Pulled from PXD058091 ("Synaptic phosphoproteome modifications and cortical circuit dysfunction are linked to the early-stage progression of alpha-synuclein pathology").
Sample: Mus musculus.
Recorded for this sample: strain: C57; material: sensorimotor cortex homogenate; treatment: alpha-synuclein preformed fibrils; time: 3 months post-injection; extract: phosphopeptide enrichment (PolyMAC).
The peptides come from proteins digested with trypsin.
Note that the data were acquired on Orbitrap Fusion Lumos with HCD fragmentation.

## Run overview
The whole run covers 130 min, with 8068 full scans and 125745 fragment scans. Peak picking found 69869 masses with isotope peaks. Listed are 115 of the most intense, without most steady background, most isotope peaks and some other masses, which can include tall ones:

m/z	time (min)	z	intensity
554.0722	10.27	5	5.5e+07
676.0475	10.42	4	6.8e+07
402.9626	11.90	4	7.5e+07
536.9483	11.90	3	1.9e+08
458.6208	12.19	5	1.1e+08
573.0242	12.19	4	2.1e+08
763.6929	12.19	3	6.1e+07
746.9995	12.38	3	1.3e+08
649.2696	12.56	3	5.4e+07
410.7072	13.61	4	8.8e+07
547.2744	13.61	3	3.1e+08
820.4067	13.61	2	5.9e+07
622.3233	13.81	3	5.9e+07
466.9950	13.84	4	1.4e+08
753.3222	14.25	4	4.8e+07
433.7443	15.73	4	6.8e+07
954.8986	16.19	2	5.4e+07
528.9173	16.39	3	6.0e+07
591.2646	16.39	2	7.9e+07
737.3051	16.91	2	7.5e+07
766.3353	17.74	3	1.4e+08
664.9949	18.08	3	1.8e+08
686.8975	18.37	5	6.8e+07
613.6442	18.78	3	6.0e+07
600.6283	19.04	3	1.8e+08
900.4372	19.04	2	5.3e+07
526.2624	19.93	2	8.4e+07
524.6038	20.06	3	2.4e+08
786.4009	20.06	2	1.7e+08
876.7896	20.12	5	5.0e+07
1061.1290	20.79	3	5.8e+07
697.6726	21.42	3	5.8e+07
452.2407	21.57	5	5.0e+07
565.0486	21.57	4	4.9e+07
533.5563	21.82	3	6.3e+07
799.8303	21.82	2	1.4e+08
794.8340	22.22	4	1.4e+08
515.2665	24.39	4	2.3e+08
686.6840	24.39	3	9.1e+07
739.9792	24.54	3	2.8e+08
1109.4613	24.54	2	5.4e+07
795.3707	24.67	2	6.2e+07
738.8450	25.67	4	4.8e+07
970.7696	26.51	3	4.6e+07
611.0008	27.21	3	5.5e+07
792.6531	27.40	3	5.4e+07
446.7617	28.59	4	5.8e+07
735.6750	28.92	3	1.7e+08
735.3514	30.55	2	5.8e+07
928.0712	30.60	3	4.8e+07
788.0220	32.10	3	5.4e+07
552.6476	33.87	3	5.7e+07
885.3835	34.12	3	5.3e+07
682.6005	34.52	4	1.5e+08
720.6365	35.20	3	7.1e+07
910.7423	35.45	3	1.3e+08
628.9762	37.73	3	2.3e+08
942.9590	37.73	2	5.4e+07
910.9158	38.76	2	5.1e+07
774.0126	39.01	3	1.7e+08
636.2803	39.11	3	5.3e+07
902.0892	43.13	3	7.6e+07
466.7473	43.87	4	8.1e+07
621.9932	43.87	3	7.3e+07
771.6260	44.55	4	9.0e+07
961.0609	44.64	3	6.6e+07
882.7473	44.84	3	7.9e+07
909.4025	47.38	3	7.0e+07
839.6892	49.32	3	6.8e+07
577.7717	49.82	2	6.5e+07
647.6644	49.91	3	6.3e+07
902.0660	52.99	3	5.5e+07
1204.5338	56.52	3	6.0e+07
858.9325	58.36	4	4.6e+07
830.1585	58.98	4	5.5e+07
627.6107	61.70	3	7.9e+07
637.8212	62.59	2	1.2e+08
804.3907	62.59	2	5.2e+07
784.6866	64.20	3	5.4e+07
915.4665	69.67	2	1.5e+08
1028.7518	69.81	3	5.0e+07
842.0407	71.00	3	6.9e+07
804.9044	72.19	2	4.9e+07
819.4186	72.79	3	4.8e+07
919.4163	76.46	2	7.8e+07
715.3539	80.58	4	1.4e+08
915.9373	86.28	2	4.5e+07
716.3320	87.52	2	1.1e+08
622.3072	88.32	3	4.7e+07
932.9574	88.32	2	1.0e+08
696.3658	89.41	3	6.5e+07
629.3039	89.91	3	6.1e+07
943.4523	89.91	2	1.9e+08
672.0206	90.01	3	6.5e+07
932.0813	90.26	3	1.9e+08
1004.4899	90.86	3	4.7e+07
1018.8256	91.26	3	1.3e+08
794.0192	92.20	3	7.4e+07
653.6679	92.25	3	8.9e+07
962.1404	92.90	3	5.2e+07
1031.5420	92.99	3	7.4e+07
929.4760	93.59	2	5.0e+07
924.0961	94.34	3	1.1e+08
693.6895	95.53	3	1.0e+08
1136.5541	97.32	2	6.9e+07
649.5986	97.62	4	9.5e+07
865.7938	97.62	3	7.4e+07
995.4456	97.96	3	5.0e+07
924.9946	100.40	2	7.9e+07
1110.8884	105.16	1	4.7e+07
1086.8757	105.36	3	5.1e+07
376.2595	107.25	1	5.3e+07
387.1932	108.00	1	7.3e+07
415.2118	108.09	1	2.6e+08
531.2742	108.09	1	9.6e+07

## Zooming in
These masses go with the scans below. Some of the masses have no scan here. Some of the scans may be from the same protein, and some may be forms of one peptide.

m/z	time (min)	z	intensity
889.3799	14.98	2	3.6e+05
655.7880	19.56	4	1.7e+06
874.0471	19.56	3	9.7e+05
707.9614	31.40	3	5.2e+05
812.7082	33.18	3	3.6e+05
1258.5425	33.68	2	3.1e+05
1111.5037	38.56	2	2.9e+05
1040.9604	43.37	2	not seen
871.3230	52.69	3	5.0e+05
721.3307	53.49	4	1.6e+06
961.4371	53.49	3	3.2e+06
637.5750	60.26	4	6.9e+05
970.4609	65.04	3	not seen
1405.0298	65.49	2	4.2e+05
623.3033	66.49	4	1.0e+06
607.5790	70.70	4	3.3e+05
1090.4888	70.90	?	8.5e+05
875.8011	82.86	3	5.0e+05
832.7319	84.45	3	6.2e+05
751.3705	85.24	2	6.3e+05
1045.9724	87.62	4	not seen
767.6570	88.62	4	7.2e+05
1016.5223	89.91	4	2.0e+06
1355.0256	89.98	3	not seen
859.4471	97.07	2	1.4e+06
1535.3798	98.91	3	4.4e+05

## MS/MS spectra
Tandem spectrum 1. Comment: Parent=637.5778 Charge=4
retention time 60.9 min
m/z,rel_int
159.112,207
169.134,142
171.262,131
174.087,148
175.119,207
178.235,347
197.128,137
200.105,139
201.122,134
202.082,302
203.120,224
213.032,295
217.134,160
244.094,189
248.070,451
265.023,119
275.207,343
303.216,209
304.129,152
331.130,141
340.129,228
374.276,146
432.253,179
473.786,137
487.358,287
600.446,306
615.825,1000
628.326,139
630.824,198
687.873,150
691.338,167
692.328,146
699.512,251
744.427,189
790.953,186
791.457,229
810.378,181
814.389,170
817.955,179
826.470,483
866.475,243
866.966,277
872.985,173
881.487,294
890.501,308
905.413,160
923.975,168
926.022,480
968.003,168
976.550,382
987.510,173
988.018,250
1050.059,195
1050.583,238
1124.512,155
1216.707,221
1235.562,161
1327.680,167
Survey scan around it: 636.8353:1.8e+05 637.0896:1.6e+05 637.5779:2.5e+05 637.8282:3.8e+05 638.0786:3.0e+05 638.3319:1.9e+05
Assignments: 275.21 [y2 +KK], 374.28 [y3 +V], 487.36 [y4 +L], 600.45 [y5 +L], 699.51 [y6 +V], 1216.71 [y11], 790.95 [y14^2 +LNH], 826.47 [y15^2 +A], 890.50 [y16^2 +Q], 926.02 [y17^2 +A], 976.55 [y18^2 +T], 248.07 [b2 +SC[Carbamidomethyl]], 817.96 [y15-NH3^2], 881.49 [y16-H2O^2], 791.46 [y14^2 isotope]
Proposed sequence: SC[Carbamidomethyl]SNFTAQALNHGTETEVLLVKK, 99%

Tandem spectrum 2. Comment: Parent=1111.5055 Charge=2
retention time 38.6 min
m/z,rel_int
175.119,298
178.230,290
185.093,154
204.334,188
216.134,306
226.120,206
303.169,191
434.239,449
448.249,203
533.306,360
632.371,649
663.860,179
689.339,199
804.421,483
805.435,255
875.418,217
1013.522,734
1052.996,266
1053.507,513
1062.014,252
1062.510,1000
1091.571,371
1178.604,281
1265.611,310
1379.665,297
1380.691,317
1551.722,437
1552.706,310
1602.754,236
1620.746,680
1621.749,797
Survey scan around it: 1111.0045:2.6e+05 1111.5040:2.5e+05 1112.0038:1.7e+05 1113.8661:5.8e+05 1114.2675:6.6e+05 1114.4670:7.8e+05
Assignments: 175.12 [y1 +R], 434.24 [y4 +TGT], 533.31 [y5 +V], 632.37 [y6 +V], 804.42 [y8 +GD], 1091.57 [y11 +SSL], 1178.60 [y12 +S], 1265.61 [y13 +S], 1379.67 [y14 +N], 1551.72 [y16 +GD], 1620.75 [y17-H3PO4], 1062.01 [precursor-H3PO4^2], 216.13 [SK internal], 1062.51 [precursor-H3PO4^2 isotope], 1621.75 [y17-H3PO4 isotope]
Proposed sequence: LSSSKS[Phospho]GDNSSSSLGDVVTGTR at M+1, 80% or LSSS[Phospho]KSGDNSSSSLGDVVTGTR at M+1, 10%
The peaks do not settle the modification site.

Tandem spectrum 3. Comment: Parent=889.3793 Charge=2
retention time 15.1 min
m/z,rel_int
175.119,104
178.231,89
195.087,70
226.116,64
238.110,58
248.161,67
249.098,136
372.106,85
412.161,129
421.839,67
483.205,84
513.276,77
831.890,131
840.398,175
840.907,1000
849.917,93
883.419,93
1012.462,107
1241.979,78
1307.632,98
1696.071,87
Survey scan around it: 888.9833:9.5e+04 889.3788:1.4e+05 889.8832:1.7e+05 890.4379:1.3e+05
Assignments: 175.12 [y1 +R], 513.28 [y5], 249.10 [b2 +[Gln->pyro-Glu]-QH], 412.16 [b3 +Y], 883.42 [y9-H3PO4], 1012.46 [y10-H3PO4], 840.40 [precursor-H3PO4^2], 226.12 [APG internal]
Proposed sequence: [Gln->pyro-Glu]-QHYQKETES[Phospho]APGSPR, 55% or [Gln->pyro-Glu]-QHYQKET[Phospho]ESAPGSPR, 25% or [Gln->pyro-Glu]-QHYQKETESAPGS[Phospho]PR, 5%
The peaks do not settle the modification site.

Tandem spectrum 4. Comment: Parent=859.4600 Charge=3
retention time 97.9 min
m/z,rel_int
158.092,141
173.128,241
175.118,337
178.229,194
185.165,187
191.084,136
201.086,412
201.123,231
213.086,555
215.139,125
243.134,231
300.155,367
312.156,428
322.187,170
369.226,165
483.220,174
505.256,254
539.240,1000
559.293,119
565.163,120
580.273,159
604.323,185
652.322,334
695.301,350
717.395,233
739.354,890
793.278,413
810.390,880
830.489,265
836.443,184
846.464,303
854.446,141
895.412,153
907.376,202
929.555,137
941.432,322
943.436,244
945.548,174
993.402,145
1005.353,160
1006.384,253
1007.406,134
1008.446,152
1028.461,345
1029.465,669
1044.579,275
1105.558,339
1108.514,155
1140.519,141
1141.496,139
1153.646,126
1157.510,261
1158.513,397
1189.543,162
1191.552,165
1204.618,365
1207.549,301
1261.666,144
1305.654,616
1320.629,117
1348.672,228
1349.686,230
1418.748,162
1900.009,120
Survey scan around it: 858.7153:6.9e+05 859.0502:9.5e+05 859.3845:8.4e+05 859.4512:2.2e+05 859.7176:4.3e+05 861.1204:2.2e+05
Assignments: -
Proposed sequence: not identified
Seems to contain ions of: AEVITC[Carbamidomethyl]DVLLVC[Carbamidomethyl]IGR, 2+, precursor 859.45. Ions: 175.12 [y1], 201.09 [b2], 300.16 [b3], 505.26 [y4], 604.32 [y5], 830.49 [y7], 929.56 [y8], 1204.62 [y10], 1418.75 [y12]

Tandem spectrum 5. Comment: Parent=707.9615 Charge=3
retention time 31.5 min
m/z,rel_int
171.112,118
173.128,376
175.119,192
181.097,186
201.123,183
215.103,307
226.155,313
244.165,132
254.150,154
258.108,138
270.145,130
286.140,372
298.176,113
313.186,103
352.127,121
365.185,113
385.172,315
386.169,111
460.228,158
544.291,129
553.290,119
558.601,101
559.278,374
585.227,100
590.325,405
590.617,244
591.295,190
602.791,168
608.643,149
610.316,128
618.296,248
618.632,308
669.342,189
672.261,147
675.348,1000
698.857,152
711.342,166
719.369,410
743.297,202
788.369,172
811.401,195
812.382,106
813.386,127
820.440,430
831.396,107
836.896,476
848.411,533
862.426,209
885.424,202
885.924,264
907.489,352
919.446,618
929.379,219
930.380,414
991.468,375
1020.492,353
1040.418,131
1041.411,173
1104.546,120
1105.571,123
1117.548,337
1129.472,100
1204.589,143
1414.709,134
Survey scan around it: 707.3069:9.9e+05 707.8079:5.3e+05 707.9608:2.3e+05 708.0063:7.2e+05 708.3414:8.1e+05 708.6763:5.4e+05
Assignments: -
Proposed sequence: no peptide assigned

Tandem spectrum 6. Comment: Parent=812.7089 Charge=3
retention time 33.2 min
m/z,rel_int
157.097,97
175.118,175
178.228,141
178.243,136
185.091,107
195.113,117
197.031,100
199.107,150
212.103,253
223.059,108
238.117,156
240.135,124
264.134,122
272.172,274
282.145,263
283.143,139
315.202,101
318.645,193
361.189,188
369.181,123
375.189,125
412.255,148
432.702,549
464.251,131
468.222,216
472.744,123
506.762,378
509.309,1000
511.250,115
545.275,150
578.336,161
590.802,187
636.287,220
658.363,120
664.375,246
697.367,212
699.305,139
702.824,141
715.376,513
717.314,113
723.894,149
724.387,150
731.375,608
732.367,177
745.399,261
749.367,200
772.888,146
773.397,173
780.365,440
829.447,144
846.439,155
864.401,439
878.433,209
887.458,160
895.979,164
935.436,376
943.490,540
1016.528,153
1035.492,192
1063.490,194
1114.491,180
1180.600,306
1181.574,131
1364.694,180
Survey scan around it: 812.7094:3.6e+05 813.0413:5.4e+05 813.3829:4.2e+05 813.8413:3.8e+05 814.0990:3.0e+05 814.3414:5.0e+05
Assignments: 175.12 [y1 +R], 545.28 [y5], 658.36 [y6 +L], 745.40 [y7 +S], 846.44 [y8 +T], 943.49 [y9 +P], 780.37 [y15^2], 240.14 [b3 +AAP], 506.76 [y10-H3PO4^2], 1180.60 [y12-H3PO4], 590.80 [y12-H3PO4^2], 1364.69 [y14-H3PO4], 731.38 [y15-H3PO4^2], 511.25 [b6-H2O], 264.13 [SPP-H2O internal], 282.15 [SPP internal]
Proposed sequence: AAPTTSSSSSPPSPAS[Phospho]PTSLNQGAR, 90%

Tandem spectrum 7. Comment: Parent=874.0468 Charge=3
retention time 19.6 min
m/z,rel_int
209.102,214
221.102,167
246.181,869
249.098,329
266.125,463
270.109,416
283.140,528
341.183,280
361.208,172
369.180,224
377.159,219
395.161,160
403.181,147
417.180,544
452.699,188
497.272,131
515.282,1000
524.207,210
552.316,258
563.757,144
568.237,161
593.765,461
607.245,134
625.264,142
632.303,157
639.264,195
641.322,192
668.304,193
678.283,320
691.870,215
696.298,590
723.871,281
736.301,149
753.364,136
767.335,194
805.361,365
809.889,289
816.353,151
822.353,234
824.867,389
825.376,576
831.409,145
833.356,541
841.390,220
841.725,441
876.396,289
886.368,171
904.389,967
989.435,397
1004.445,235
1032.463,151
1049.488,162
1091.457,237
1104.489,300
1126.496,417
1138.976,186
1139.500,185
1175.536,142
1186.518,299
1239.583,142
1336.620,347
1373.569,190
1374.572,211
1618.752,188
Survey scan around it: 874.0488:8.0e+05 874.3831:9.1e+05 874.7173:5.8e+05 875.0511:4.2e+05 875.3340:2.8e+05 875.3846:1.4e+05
Assignments: 246.18 [y2 +VK], 361.21 [y3 +D], 515.28 [y5 +PG], 266.13 [b2 +HQ], 524.21 [b4 +EE], 696.30 [b6 +TA], 833.36 [b7 +H], 417.18 [b7^2], 904.39 [b8 +A], 452.70 [b8^2], 1186.52 [b11 +PGQ], 593.77 [b11^2], 497.27 [y5-H2O], 641.32 [y7-H3PO4], 989.44 [y10-H3PO4], 1126.50 [y11-H3PO4], 1239.58 [y12-H3PO4], 1336.62 [y13-H3PO4], 1618.75 [y16-H3PO4], 809.89 [y16-H3PO4^2], 1104.49 [y21-H2O^2], 249.10 [b2-NH3], 377.16 [b3-H2O], 607.25 [b5-H2O], 678.28 [b6-H2O], 1004.45 [b19-H3PO4^2], 805.36 [a7], 876.40 [a8], 841.39 [precursor-H3PO4^3], 209.10 [AH internal], 270.11 [PGD internal], 283.14 [PGQ internal], 841.73 [precursor-H3PO4^3 isotope]
Proposed sequence: HQEETAHAPGQPLHC[Carbamidomethyl]STGS[Phospho]PGDVK, 85% or HQEETAHAPGQPLHC[Carbamidomethyl]S[Phospho]TGSPGDVK, 10%
The peaks do not settle the modification site.

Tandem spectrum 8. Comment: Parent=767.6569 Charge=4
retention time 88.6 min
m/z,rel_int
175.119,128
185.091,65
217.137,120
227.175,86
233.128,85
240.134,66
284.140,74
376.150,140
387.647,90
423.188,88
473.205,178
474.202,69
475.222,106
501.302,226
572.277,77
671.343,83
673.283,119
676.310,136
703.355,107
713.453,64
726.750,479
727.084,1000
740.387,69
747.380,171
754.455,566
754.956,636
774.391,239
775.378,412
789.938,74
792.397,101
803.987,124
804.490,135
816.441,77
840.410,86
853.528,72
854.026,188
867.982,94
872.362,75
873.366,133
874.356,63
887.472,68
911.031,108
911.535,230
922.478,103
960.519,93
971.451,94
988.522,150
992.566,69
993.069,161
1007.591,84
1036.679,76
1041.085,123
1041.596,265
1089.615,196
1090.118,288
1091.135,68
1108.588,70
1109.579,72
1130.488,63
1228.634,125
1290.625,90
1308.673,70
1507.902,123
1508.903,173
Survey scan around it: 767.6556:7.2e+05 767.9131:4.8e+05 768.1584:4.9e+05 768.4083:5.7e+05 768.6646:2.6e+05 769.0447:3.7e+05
Assignments: 501.30 [y5], 713.45 [y7 +LV], 1036.68 [y10 +PII], 1507.90 [y14], 754.46 [y14^2], 803.99 [y15^2 +V], 853.53 [y16^2 +V], 911.03 [y17^2 +D], 992.57 [y18^2 +Y], 1041.09 [y19^2 +P], 1089.62 [y20^2 +P], 726.75 [y20^3], 240.13 [b2-NH3], 387.65 [b6-NH3^2], 792.40 [b7-H3PO4], 872.36 [b7-H2O], 673.28 [b11-NH3^2], 376.15 [PYD internal], 473.21 [PPYD internal], 671.34 [PPYDVV internal], 727.08 [y20^3 isotope], 754.96 [y14^2 isotope], 804.49 [y15^2 isotope], 911.54 [y17^2 isotope], 993.07 [y18^2 isotope], 1041.60 [y19^2 isotope], 1090.12 [y20^2 isotope], 1508.90 [y14 isotope]
Proposed sequence: QKS[Phospho]TEHVPPYDVVPSMRPIILVGPSLK, 60% or QKST[Phospho]EHVPPYDVVPSMRPIILVGPSLK, 30%
The peaks do not settle the modification site.

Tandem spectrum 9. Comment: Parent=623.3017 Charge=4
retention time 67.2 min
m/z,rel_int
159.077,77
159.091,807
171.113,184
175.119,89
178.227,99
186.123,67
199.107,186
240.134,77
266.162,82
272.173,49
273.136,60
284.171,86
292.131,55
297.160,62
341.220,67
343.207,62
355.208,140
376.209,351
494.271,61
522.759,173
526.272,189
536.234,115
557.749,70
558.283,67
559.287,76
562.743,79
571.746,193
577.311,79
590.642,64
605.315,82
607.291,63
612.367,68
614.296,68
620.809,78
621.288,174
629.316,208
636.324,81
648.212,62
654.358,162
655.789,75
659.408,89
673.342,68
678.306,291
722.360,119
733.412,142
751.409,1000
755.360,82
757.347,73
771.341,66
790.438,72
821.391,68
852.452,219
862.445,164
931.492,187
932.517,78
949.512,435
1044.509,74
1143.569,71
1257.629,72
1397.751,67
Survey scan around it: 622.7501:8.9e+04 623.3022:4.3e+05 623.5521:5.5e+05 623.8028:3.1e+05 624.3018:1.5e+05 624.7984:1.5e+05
Assignments: 284.17 [y2 +HK], 355.21 [y3 +A], 654.36 [y6 +GEI], 751.41 [y7 +P], 376.21 [y7^2], 852.45 [y8 +T], 949.51 [y9 +P], 186.12 [b2 +KG], 536.23 [b10^2], 571.75 [b11^2 +A], 621.29 [b12^2 +V], 678.31 [b13^2 +N], 771.34 [b14^2 +W], 266.16 [y2-H2O], 931.49 [y9-H2O], 559.29 [y10-H2O^2], 1044.51 [b11-H3PO4], 522.76 [b11-H3PO4^2], 562.74 [b11-H2O^2], 1143.57 [b12-H3PO4], 1257.63 [b13-H3PO4], 629.32 [b13-H3PO4^2], 722.36 [b14-H3PO4^2], 171.11 [AV internal], 199.11 [PT internal], 159.09 [immonium W]
Proposed sequence: KGS[Phospho]KVGDFGDAVNWPTPGEIAHK, 99%

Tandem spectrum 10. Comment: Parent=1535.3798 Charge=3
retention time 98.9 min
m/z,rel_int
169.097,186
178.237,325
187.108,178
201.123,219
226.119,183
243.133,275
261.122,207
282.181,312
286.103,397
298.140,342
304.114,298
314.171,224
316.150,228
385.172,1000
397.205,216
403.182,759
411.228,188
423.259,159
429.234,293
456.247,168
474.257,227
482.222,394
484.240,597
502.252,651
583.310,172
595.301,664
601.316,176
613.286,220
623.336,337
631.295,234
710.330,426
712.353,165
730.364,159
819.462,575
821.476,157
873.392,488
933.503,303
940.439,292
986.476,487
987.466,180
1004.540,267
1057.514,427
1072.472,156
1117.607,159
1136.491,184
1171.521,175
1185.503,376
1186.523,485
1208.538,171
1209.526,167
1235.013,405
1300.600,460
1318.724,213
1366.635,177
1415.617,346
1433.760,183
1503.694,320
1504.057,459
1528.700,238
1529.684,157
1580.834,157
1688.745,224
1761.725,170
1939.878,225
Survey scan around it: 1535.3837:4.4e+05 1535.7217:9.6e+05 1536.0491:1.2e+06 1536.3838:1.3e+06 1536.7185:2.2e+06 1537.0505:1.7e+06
Assignments: 482.22 [y3 +C[Carbamidomethyl]FR], 595.30 [y4 +I], 710.33 [y5 +D], 873.39 [y6 +Y], 986.48 [y7 +L], 1057.51 [y8 +A], 1300.60 [y10 +NE], 1415.62 [y11 +D], 1528.70 [y12 +I], 1688.75 [y13 +C[Carbamidomethyl]], 187.11 [b2 +VS], 403.18 [b4 +DT], 502.25 [b5 +V], 601.32 [b6 +V], 730.36 [b7 +E], 169.10 [b2-H2O], 385.17 [b4-H2O], 484.24 [b5-H2O], 583.31 [b6-H2O], 712.35 [b7-H2O], 474.26 [a5], 201.12 [TV internal], 243.13 [IE internal], 261.12 [PY internal], 286.10 [SDT-H2O internal], 298.14 [DTV-H2O internal], 304.11 [SDT internal], 314.17 [EAL internal], 316.15 [DTV internal], 429.23 [TVVE internal]
Proposed sequence: VSDTVVEPYNAVLSIHQLIENTDAC[Carbamidomethyl]FC[Carbamidomethyl]IDNEALYDIC[Carbamidomethyl]FR, 90%

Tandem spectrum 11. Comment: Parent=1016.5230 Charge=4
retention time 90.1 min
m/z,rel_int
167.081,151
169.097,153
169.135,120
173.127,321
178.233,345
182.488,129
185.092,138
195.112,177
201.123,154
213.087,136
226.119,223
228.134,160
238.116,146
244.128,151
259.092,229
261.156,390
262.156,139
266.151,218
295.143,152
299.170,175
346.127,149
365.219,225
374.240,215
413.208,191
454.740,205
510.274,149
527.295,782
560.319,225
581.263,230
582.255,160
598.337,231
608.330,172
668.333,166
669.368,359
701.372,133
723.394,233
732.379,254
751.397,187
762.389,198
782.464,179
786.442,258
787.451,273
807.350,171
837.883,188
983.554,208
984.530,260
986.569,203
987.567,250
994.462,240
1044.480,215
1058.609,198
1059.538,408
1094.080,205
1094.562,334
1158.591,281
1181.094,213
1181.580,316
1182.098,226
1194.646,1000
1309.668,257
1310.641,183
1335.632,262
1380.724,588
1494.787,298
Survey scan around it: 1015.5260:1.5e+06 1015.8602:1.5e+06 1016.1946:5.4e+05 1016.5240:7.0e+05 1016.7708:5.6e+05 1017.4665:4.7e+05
Assignments: 527.30 [y5], 598.34 [y6 +A], 669.37 [y7 +A], 782.46 [y8 +I], 1194.65 [y12], 1380.72 [y13 +W], 1094.08 [y21^2], 1181.09 [y23^2 +SS], 1309.67 [y26^2 +GTV], 413.21 [y4-NH3], 510.27 [y5-NH3], 732.38 [b7-H3PO4], 266.15 [APP internal]
Proposed sequence: SS[Phospho]PPRPQPPPPLLGTVSSPSSSPTHLWPSEVIAAPPSAR at M+1, 60% or S[Phospho]SPPRPQPPPPLLGTVSSPSSSPTHLWPSEVIAAPPSAR at M+1, 30%
The peaks do not settle the modification site.

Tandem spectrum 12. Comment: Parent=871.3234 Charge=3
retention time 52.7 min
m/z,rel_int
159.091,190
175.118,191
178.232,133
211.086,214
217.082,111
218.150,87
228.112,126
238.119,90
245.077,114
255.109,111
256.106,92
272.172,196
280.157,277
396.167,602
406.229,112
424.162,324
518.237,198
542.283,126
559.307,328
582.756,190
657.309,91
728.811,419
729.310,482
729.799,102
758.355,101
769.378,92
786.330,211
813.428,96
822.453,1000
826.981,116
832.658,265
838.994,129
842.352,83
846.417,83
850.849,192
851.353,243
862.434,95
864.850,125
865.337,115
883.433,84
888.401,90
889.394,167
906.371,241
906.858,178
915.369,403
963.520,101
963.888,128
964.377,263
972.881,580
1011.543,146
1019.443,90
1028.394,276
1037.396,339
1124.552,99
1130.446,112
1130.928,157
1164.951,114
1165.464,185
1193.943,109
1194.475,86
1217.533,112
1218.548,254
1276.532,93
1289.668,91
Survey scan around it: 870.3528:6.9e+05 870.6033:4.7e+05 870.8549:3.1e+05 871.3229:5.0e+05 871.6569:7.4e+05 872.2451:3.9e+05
Assignments: 175.12 [y1 +R], 559.31 [y4 +NRN], 280.16 [y4^2], 518.24 [y8^2], 582.76 [y9^2 +E], 728.81 [y11^2 +YE], 786.33 [y12^2 +D], 850.85 [y13^2 +E], 915.37 [y14^2 +E], 972.88 [y15^2 +D], 1037.40 [y16^2 +E], 1130.45 [y17^2 +W], 542.28 [y4-NH3], 657.31 [y5-NH3], 758.36 [y6-NH3], 888.40 [y7-H2O], 889.39 [y7-NH3], 1276.53 [y10-NH3], 906.37 [y14-H2O^2], 906.86 [y14-NH3^2], 963.89 [y15-H2O^2], 964.38 [y15-NH3^2], 1028.39 [y16-H2O^2], 1164.95 [y18-H3PO4^2], 255.11 [b3-H3PO4], 217.08 [TD internal], 245.08 [ED internal], 159.09 [immonium W], 729.31 [y11^2 isotope], 851.35 [y13^2 isotope]
Proposed sequence: QGS[Phospho]WEDEEDYEEEMTDNRNR, 99%

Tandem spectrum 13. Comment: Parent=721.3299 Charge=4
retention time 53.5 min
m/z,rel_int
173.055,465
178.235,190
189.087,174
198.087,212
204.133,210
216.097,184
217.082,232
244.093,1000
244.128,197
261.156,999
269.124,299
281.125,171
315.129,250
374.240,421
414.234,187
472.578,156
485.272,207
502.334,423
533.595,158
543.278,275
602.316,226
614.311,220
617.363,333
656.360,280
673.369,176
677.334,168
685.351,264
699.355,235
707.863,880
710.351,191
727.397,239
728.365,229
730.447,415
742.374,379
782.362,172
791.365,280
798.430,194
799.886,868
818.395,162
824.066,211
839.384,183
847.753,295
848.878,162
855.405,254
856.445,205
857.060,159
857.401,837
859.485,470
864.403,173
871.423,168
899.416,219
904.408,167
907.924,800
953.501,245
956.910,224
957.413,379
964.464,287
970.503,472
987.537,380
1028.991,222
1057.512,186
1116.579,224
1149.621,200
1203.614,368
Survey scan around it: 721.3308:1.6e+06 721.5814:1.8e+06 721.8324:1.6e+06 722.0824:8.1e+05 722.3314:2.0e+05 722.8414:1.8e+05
Assignments: 204.13 [y2 +GK], 261.16 [y3 +G], 374.24 [y4 +I], 502.33 [y5 +K], 617.36 [y6 +D], 730.45 [y7 +L], 859.49 [y8 +E], 987.54 [y9 +Q], 1116.58 [y10 +E], 1203.61 [y11 +S], 602.32 [y11^2], 707.86 [y13^2 +PN], 791.37 [y14^2 +S[Phospho]], 848.88 [y15^2 +D], 956.91 [y17^2 +SE], 173.06 [b2 +GD], 244.09 [b3 +A], 315.13 [b4 +A], 728.37 [b8], 857.40 [b9 +E], 1057.51 [b11 +LS], 244.13 [y3-NH3], 485.27 [y9-H2O^2], 699.36 [y13-NH3^2], 742.37 [y14-H3PO4^2], 782.36 [y14-H2O^2], 799.89 [y15-H3PO4^2], 864.40 [y16-H3PO4^2], 904.41 [y16-H2O^2], 907.92 [y17-H3PO4^2], 964.46 [y18-H3PO4^2], 1028.99 [y19-H3PO4^2], 710.35 [b8-H2O], 839.38 [b9-H2O], 216.10 [a3], 189.09 [SE-CO internal], 217.08 [SE internal], 414.23 [GDKL internal], 957.41 [y17^2 isotope]
Proposed sequence: GDAAGDKLELSEDS[Phospho]PNSEQELDKIGGK, 99%

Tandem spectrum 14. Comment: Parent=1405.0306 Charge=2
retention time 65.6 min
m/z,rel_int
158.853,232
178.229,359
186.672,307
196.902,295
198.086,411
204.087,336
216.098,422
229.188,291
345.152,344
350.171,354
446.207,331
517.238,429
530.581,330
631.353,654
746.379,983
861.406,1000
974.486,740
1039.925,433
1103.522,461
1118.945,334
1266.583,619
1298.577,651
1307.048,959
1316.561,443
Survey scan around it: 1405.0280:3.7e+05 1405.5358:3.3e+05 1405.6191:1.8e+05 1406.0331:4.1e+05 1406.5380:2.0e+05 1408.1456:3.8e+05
Assignments: 631.35 [y5], 746.38 [y6 +D], 861.41 [y7 +D], 974.49 [y8 +I], 1103.52 [y9 +E], 1266.58 [y10 +Y], 216.10 [b2 +NT], 198.09 [b2-H2O], 345.15 [b3-H2O], 446.21 [b4-H2O], 517.24 [b5-H2O], 350.17 [TFT internal]
Proposed sequence: NTFTAWS[Phospho]EEDS[Phospho]DYEIDDRDVNK, 45% or NTFT[Phospho]AWSEEDS[Phospho]DYEIDDRDVNK, 20% or NTFT[Phospho]AWS[Phospho]EEDSDYEIDDRDVNK, 15%
The peaks do not settle the modification site.

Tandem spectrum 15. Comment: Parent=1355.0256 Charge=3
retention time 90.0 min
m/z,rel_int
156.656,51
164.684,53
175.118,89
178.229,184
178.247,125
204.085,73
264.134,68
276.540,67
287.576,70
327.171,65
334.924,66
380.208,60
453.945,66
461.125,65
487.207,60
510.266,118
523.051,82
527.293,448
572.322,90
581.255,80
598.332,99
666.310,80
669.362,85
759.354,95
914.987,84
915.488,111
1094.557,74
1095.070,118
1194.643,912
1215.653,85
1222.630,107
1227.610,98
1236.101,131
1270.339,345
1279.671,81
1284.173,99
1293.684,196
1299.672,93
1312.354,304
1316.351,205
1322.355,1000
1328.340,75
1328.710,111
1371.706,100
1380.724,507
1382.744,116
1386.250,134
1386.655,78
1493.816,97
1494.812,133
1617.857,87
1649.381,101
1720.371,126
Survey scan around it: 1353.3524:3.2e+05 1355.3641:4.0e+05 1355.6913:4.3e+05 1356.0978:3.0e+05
Assignments: 175.12 [y1 +R], 527.29 [y5], 598.33 [y6 +A], 669.36 [y7 +A], 1194.64 [y12], 1380.72 [y13 +W], 1493.82 [y14 +L], 914.99 [y17^2 +PTH], 510.27 [y5-NH3], 915.49 [y17^2 isotope], 1494.81 [y14 isotope]
Proposed sequence: SS[Phospho]PPRPQPPPPLLGTVSSPSSSPTHLWPSEVIAAPPSAR at M+1, 20% or S[Phospho]SPPRPQPPPPLLGTVSSPSSSPTHLWPSEVIAAPPSAR at M+1, 20% or SSPPRPQPPPPLLGTVSSPSSS[Phospho]PTHLWPSEVIAAPPSAR at M+1, 5% or SSPPRPQPPPPLLGTVSS[Phospho]PSSSPTHLWPSEVIAAPPSAR at M+1, 5%
The peaks do not settle the modification site.

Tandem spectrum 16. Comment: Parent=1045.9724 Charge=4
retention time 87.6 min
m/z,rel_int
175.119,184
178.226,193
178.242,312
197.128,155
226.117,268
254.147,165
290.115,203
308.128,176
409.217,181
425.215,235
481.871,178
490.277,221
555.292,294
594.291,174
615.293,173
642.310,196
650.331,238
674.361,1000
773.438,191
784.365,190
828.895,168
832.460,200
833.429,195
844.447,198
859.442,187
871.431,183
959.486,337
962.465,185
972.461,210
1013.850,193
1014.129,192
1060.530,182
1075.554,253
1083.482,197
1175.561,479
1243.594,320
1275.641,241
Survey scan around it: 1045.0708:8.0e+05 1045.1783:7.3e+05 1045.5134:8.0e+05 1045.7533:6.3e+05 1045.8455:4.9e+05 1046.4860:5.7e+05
Assignments: 175.12 [y1 +R], 490.28 [y4 +PFA], 674.36 [y6 +PS], 773.44 [y7 +V], 959.49 [y9 +GE], 1175.56 [y11 +SE], 425.22 [b4], 650.33 [b6 +PQ], 844.45 [b8 +PP], 1243.59 [b12], 290.12 [AMS internal], 594.29 [PPNLGD internal]
Proposed sequence: LSHSPQPPNLGDPVEHLS[Phospho]ETSGDSLEAMSEGEVPSPFAR, 25% or LSHSPQPPNLGDPVEHLSETSGDS[Phospho]LEAMSEGEVPSPFAR, 25% or LSHSPQPPNLGDPVEHLSETS[Phospho]GDSLEAMSEGEVPSPFAR, 25% or LSHSPQPPNLGDPVEHLSET[Phospho]SGDSLEAMSEGEVPSPFAR, 15%
The peaks do not settle the modification site.

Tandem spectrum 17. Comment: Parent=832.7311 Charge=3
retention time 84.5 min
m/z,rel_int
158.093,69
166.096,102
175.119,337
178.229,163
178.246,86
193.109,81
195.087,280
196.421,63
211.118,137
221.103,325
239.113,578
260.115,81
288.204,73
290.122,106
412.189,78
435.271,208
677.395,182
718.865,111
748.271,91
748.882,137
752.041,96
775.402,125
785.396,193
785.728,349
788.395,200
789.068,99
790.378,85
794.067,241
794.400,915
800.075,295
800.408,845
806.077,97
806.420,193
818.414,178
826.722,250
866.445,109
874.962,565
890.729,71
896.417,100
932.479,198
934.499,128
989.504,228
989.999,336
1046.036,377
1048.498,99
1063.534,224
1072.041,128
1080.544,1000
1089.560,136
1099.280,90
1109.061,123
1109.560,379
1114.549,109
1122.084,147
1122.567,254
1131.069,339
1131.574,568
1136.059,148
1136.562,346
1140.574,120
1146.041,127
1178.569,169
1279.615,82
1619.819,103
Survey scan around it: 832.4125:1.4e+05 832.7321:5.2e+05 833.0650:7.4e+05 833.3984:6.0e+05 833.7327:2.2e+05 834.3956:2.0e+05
Assignments: 175.12 [y1 +R], 288.20 [y2 +L], 435.27 [y3 +F], 677.40 [y5 +IE], 934.50 [y7 +QE], 1063.53 [y8 +E], 1178.57 [y9 +D], 818.41 [y13^2], 874.96 [y14^2 +L], 932.48 [y15^2 +D], 989.50 [y16^2 +N], 1046.04 [y17^2 +L], 239.11 [b2 +HT], 748.27 [b6], 158.09 [y1-NH3], 866.45 [y14-NH3^2], 1080.54 [y18-H3PO4^2], 1131.07 [y19-H3PO4^2], 221.10 [b2-H2O], 211.12 [a2], 800.08 [precursor-H3PO4^3], 826.72 [precursor-H2O^3], 990.00 [y16^2 isotope], 1131.57 [y19-H3PO4^2 isotope]
Proposed sequence: HTS[Phospho]LNDLSLTRDEQEIEFLR, 98%

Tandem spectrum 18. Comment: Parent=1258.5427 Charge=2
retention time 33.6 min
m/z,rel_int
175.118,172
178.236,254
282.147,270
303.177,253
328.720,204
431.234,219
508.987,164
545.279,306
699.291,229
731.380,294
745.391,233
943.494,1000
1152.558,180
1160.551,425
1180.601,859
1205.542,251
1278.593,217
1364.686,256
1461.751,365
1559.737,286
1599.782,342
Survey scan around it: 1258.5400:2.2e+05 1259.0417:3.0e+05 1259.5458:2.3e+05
Assignments: 175.12 [y1 +R], 303.18 [y3 +GA], 431.23 [y4 +Q], 545.28 [y5 +N], 745.39 [y7 +SL], 943.49 [y9 +PT], 1278.59 [y12 +PAS[Phospho]], 1559.74 [y15 +PPS], 1180.60 [y12-H3PO4], 1364.69 [y14-H3PO4], 1461.75 [y15-H3PO4], 731.38 [y15-H3PO4^2], 282.15 [PPS internal]
Proposed sequence: AAPTTSSSSS[Phospho]PPSPAS[Phospho]PTSLNQGAR, 45% or AAPTTS[Phospho]SSSSPPSPAS[Phospho]PTSLNQGAR, 10% or AAPTTSSS[Phospho]SSPPSPAS[Phospho]PTSLNQGAR, 10% or AAPTTSS[Phospho]SSSPPSPAS[Phospho]PTSLNQGAR, 10%
The peaks do not settle the modification site.

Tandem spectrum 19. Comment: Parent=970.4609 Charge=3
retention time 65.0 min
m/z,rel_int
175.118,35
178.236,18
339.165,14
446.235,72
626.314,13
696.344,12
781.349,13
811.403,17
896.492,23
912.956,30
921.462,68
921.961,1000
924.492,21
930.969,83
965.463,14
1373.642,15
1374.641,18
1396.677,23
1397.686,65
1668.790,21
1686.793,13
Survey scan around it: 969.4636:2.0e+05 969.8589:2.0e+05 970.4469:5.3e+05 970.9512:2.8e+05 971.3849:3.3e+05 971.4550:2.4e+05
Assignments: 175.12 [y1 +R], 446.24 [y8^2], 1373.64 [y24^2]
Proposed sequence: YPITQS[Phospho]RPGC[Carbamidomethyl]YGDRSSLPGVRSYGR, 20% or NAT[Phospho]WFVVQLTVSPEVHQSNVAWC[Carbamidomethyl]R at M+1, 10% or NATWFVVQLTVS[Phospho]PEVHQSNVAWC[Carbamidomethyl]R at M+1, 10% or NATWFVVQLT[Phospho]VSPEVHQSNVAWC[Carbamidomethyl]R at M+1, 10%

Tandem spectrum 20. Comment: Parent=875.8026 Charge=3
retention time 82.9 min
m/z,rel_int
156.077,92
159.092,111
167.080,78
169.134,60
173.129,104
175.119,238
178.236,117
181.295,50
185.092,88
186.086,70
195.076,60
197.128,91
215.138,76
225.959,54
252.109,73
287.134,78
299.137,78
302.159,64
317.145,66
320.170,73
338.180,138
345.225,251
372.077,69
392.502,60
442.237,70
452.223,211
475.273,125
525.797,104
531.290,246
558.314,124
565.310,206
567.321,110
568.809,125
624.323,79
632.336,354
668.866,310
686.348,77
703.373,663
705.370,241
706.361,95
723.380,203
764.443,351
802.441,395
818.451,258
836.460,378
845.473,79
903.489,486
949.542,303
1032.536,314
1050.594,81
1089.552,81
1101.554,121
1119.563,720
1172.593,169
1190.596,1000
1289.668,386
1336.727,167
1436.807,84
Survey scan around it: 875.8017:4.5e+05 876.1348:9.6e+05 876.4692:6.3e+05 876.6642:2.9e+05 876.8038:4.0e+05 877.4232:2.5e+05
Assignments: 175.12 [y1 +R], 345.23 [y3 +GL], 531.29 [y5 +GE], 632.34 [y6 +T], 703.37 [y7 +A], 802.44 [y8 +V], 903.49 [y9 +T], 1032.54 [y10 +E], 1119.56 [y11 +S], 1190.60 [y12 +A], 1289.67 [y13 +V], 338.18 [b3 +SIH], 452.22 [b4 +N], 565.31 [b5 +L], 723.38 [b7 +GT], 836.46 [b8 +I], 949.54 [b9 +L], 475.27 [b9^2], 1050.59 [b10 +T], 525.80 [b10^2], 1336.73 [b13 +TNA], 668.87 [b13^2], 686.35 [y7-NH3], 1101.55 [y11-H2O], 1172.59 [y12-H2O], 320.17 [b3-H2O], 705.37 [b7-H2O], 706.36 [b7-NH3], 818.45 [b8-H2O], 567.32 [b11-H2O^2], 173.13 [a2], 186.09 [NA internal], 197.13 [TI-H2O internal], 215.14 [TI internal], 252.11 [HN internal], 287.13 [TNA internal], 299.14 [TTN-H2O internal], 317.15 [TTN internal]
Proposed sequence: SIHNLGTILTTNAVASETVATGEGLR, 99%

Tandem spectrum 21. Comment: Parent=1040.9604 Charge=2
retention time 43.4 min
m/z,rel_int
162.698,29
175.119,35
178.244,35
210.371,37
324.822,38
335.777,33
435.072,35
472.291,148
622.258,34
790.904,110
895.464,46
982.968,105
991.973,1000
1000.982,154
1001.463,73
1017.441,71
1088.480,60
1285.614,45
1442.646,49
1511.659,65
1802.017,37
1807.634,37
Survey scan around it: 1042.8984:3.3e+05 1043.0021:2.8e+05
Assignments: 175.12 [y1 +R], 472.29 [y4 +PSL], 1017.44 [b9], 1088.48 [b10 +A], 1442.65 [b14], 622.26 [y5-NH3], 895.46 [y9-H3PO4], 790.90 [y15-H3PO4^2], 1511.66 [b15-H3PO4], 991.97 [precursor-H3PO4^2]
Proposed sequence: [Acetyl]-SASDSIREEAPGAES[Phospho]PSLR, 90%

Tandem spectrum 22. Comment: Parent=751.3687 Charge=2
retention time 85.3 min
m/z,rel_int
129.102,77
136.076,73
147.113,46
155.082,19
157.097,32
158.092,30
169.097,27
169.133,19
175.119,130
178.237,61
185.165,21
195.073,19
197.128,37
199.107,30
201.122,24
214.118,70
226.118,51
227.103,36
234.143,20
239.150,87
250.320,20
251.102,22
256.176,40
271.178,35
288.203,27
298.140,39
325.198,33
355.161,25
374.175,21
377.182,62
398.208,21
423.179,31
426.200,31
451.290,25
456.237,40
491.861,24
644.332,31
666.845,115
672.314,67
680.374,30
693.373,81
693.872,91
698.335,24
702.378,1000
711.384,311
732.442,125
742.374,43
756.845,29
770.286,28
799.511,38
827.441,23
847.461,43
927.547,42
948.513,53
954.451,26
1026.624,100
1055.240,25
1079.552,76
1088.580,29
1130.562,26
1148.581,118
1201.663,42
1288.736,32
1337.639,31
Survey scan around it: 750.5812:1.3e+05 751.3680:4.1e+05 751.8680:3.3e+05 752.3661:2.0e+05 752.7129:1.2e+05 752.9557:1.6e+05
Assignments: 175.12 [y1 +R], 288.20 [y2 +L], 732.44 [y6], 847.46 [y7 +D], 948.51 [y8 +T], 1079.55 [y9 +M], 256.18 [b2 +VR], 423.18 [b3 +S[Phospho]], 770.29 [b6 +MTD], 158.09 [y1-NH3], 271.18 [y2-NH3], 1148.58 [y10-H3PO4], 239.15 [b2-NH3], 325.20 [b3-H3PO4], 456.24 [b4-H3PO4], 672.31 [b6-H3PO4], 702.38 [precursor-H3PO4^2], 742.37 [precursor-H2O^2]
Proposed sequence: VRS[Phospho]MTDVLTMLR, 99%

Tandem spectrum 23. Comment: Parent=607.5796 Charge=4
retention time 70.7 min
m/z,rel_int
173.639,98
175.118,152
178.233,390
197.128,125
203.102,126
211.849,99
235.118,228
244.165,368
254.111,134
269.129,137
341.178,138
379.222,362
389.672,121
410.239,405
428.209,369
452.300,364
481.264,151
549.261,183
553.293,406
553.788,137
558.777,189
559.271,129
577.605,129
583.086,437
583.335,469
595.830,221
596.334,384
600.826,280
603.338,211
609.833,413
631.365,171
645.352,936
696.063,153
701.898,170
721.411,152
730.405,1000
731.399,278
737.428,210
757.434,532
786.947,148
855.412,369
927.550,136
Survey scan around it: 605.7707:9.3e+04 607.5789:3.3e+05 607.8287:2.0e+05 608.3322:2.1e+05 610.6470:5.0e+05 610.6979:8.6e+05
Assignments: 244.17 [y2 +PK], 855.41 [y7], 428.21 [y7^2], 452.30 [b4], 737.43 [b7 +PTS], 481.26 [b9^2 +HS], 553.29 [b11^2 +GS], 609.83 [b12^2 +L], 645.35 [b13^2 +A], 701.90 [b14^2 +L], 730.41 [b15^2 +G], 786.95 [b16^2 +L], 410.24 [y4-H3PO4], 757.43 [y7-H3PO4], 379.22 [y7-H3PO4^2], 927.55 [y9-H3PO4], 600.83 [b12-H2O^2], 583.09 [precursor-H3PO4^4], 197.13 [VP internal], 235.12 [PH internal], 583.34 [precursor-H3PO4^4 isotope]
Proposed sequence: RVPVPTSHSGSLALGLPHLPS[Phospho]PK, 99%

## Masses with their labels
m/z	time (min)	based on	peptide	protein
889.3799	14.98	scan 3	[Gln->pyro-Glu]-QHYQKETES[Phospho]APGSPR (site uncertain)	Larp1
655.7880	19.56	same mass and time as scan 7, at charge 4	HQEETAHAPGQPLHC[Carbamidomethyl]STGS[Phospho]PGDVK (site uncertain)	Skt
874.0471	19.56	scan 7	HQEETAHAPGQPLHC[Carbamidomethyl]STGS[Phospho]PGDVK (site uncertain)	Skt
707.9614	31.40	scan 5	not assigned	-
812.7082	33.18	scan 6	AAPTTSSSSSPPSPAS[Phospho]PTSLNQGAR	Skt
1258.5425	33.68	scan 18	AAPTTSSSSS[Phospho]PPSPAS[Phospho]PTSLNQGAR (only a guess)	Skt, if the peptide is right
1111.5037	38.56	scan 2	LSSSKS[Phospho]GDNSSSSLGDVVTGTR at M+1 (site uncertain)	Cacnb1
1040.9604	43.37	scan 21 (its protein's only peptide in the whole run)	[Acetyl]-SASDSIREEAPGAES[Phospho]PSLR	Tmub1 (rests on one peptide)
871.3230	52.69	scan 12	QGS[Phospho]WEDEEDYEEEMTDNRNR	Cacnb1
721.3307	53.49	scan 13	GDAAGDKLELSEDS[Phospho]PNSEQELDKIGGK	Skt
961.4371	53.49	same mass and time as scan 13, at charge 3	GDAAGDKLELSEDS[Phospho]PNSEQELDKIGGK	Skt
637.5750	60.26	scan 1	SC[Carbamidomethyl]SNFTAQALNHGTETEVLLVKK	Trim2
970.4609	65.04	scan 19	YPITQS[Phospho]RPGC[Carbamidomethyl]YGDRSSLPGVRSYGR (only a guess)	-
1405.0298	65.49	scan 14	NTFTAWS[Phospho]EEDS[Phospho]DYEIDDRDVNK (site uncertain)	Larp1
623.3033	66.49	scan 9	KGS[Phospho]KVGDFGDAVNWPTPGEIAHK	Larp1
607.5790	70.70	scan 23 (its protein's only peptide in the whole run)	RVPVPTSHSGSLALGLPHLPS[Phospho]PK	Ccdc28b (rests on one peptide)
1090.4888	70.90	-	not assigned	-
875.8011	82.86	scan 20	SIHNLGTILTTNAVASETVATGEGLR	Trim2
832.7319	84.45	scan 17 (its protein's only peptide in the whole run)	HTS[Phospho]LNDLSLTRDEQEIEFLR	Jakmip1 (rests on one peptide)
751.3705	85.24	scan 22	VRS[Phospho]MTDVLTMLR	Skt
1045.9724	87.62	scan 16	LSHSPQPPNLGDPVEHLS[Phospho]ETSGDSLEAMSEGEVPSPFAR (site uncertain)	Skt
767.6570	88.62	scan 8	QKS[Phospho]TEHVPPYDVVPSMRPIILVGPSLK (site uncertain)	Cacnb1
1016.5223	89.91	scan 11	SS[Phospho]PPRPQPPPPLLGTVSSPSSSPTHLWPSEVIAAPPSAR at M+1 (site uncertain)	Fam117b
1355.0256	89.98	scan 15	SS[Phospho]PPRPQPPPPLLGTVSSPSSSPTHLWPSEVIAAPPSAR at M+1 (only a guess)	Fam117b, if the peptide is right
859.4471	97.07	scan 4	not assigned	-
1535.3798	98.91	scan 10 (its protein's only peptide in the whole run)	VSDTVVEPYNAVLSIHQLIENTDAC[Carbamidomethyl]FC[Carbamidomethyl]IDNEALYDIC[Carbamidomethyl]FR	Tubb1 (rests on one peptide)

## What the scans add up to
- Scans 1 and 20: 2 peptides of Tripartite motif-containing protein 2 (Trim2, Q9ESN6). These scans cover residues 253-275 and 311-336 of its 744 residues.
- Scans 2, 8 and 12: 3 peptides of Voltage-dependent L-type calcium channel subunit beta-1 (Cacnb1, Q8R3Z5). These scans cover residues 181-202, 214-240 and 545-564 of its 597 residues.
- Scans 3, 9 and 14: 3 peptides of La-related protein 1 (Larp1, Q6ZQ58). These scans cover residues 136-158, 486-500 and 598-619 of its 1072 residues.
- Scans 6, 7, 13, 16 and 22: 5 peptides of Sickle tail protein (Skt, A2AQ25). These scans cover residues 124-162, 807-818, 851-874, 1022-1048 and 1890-1914 of its 1946 residues. Scan 18 may belong here too.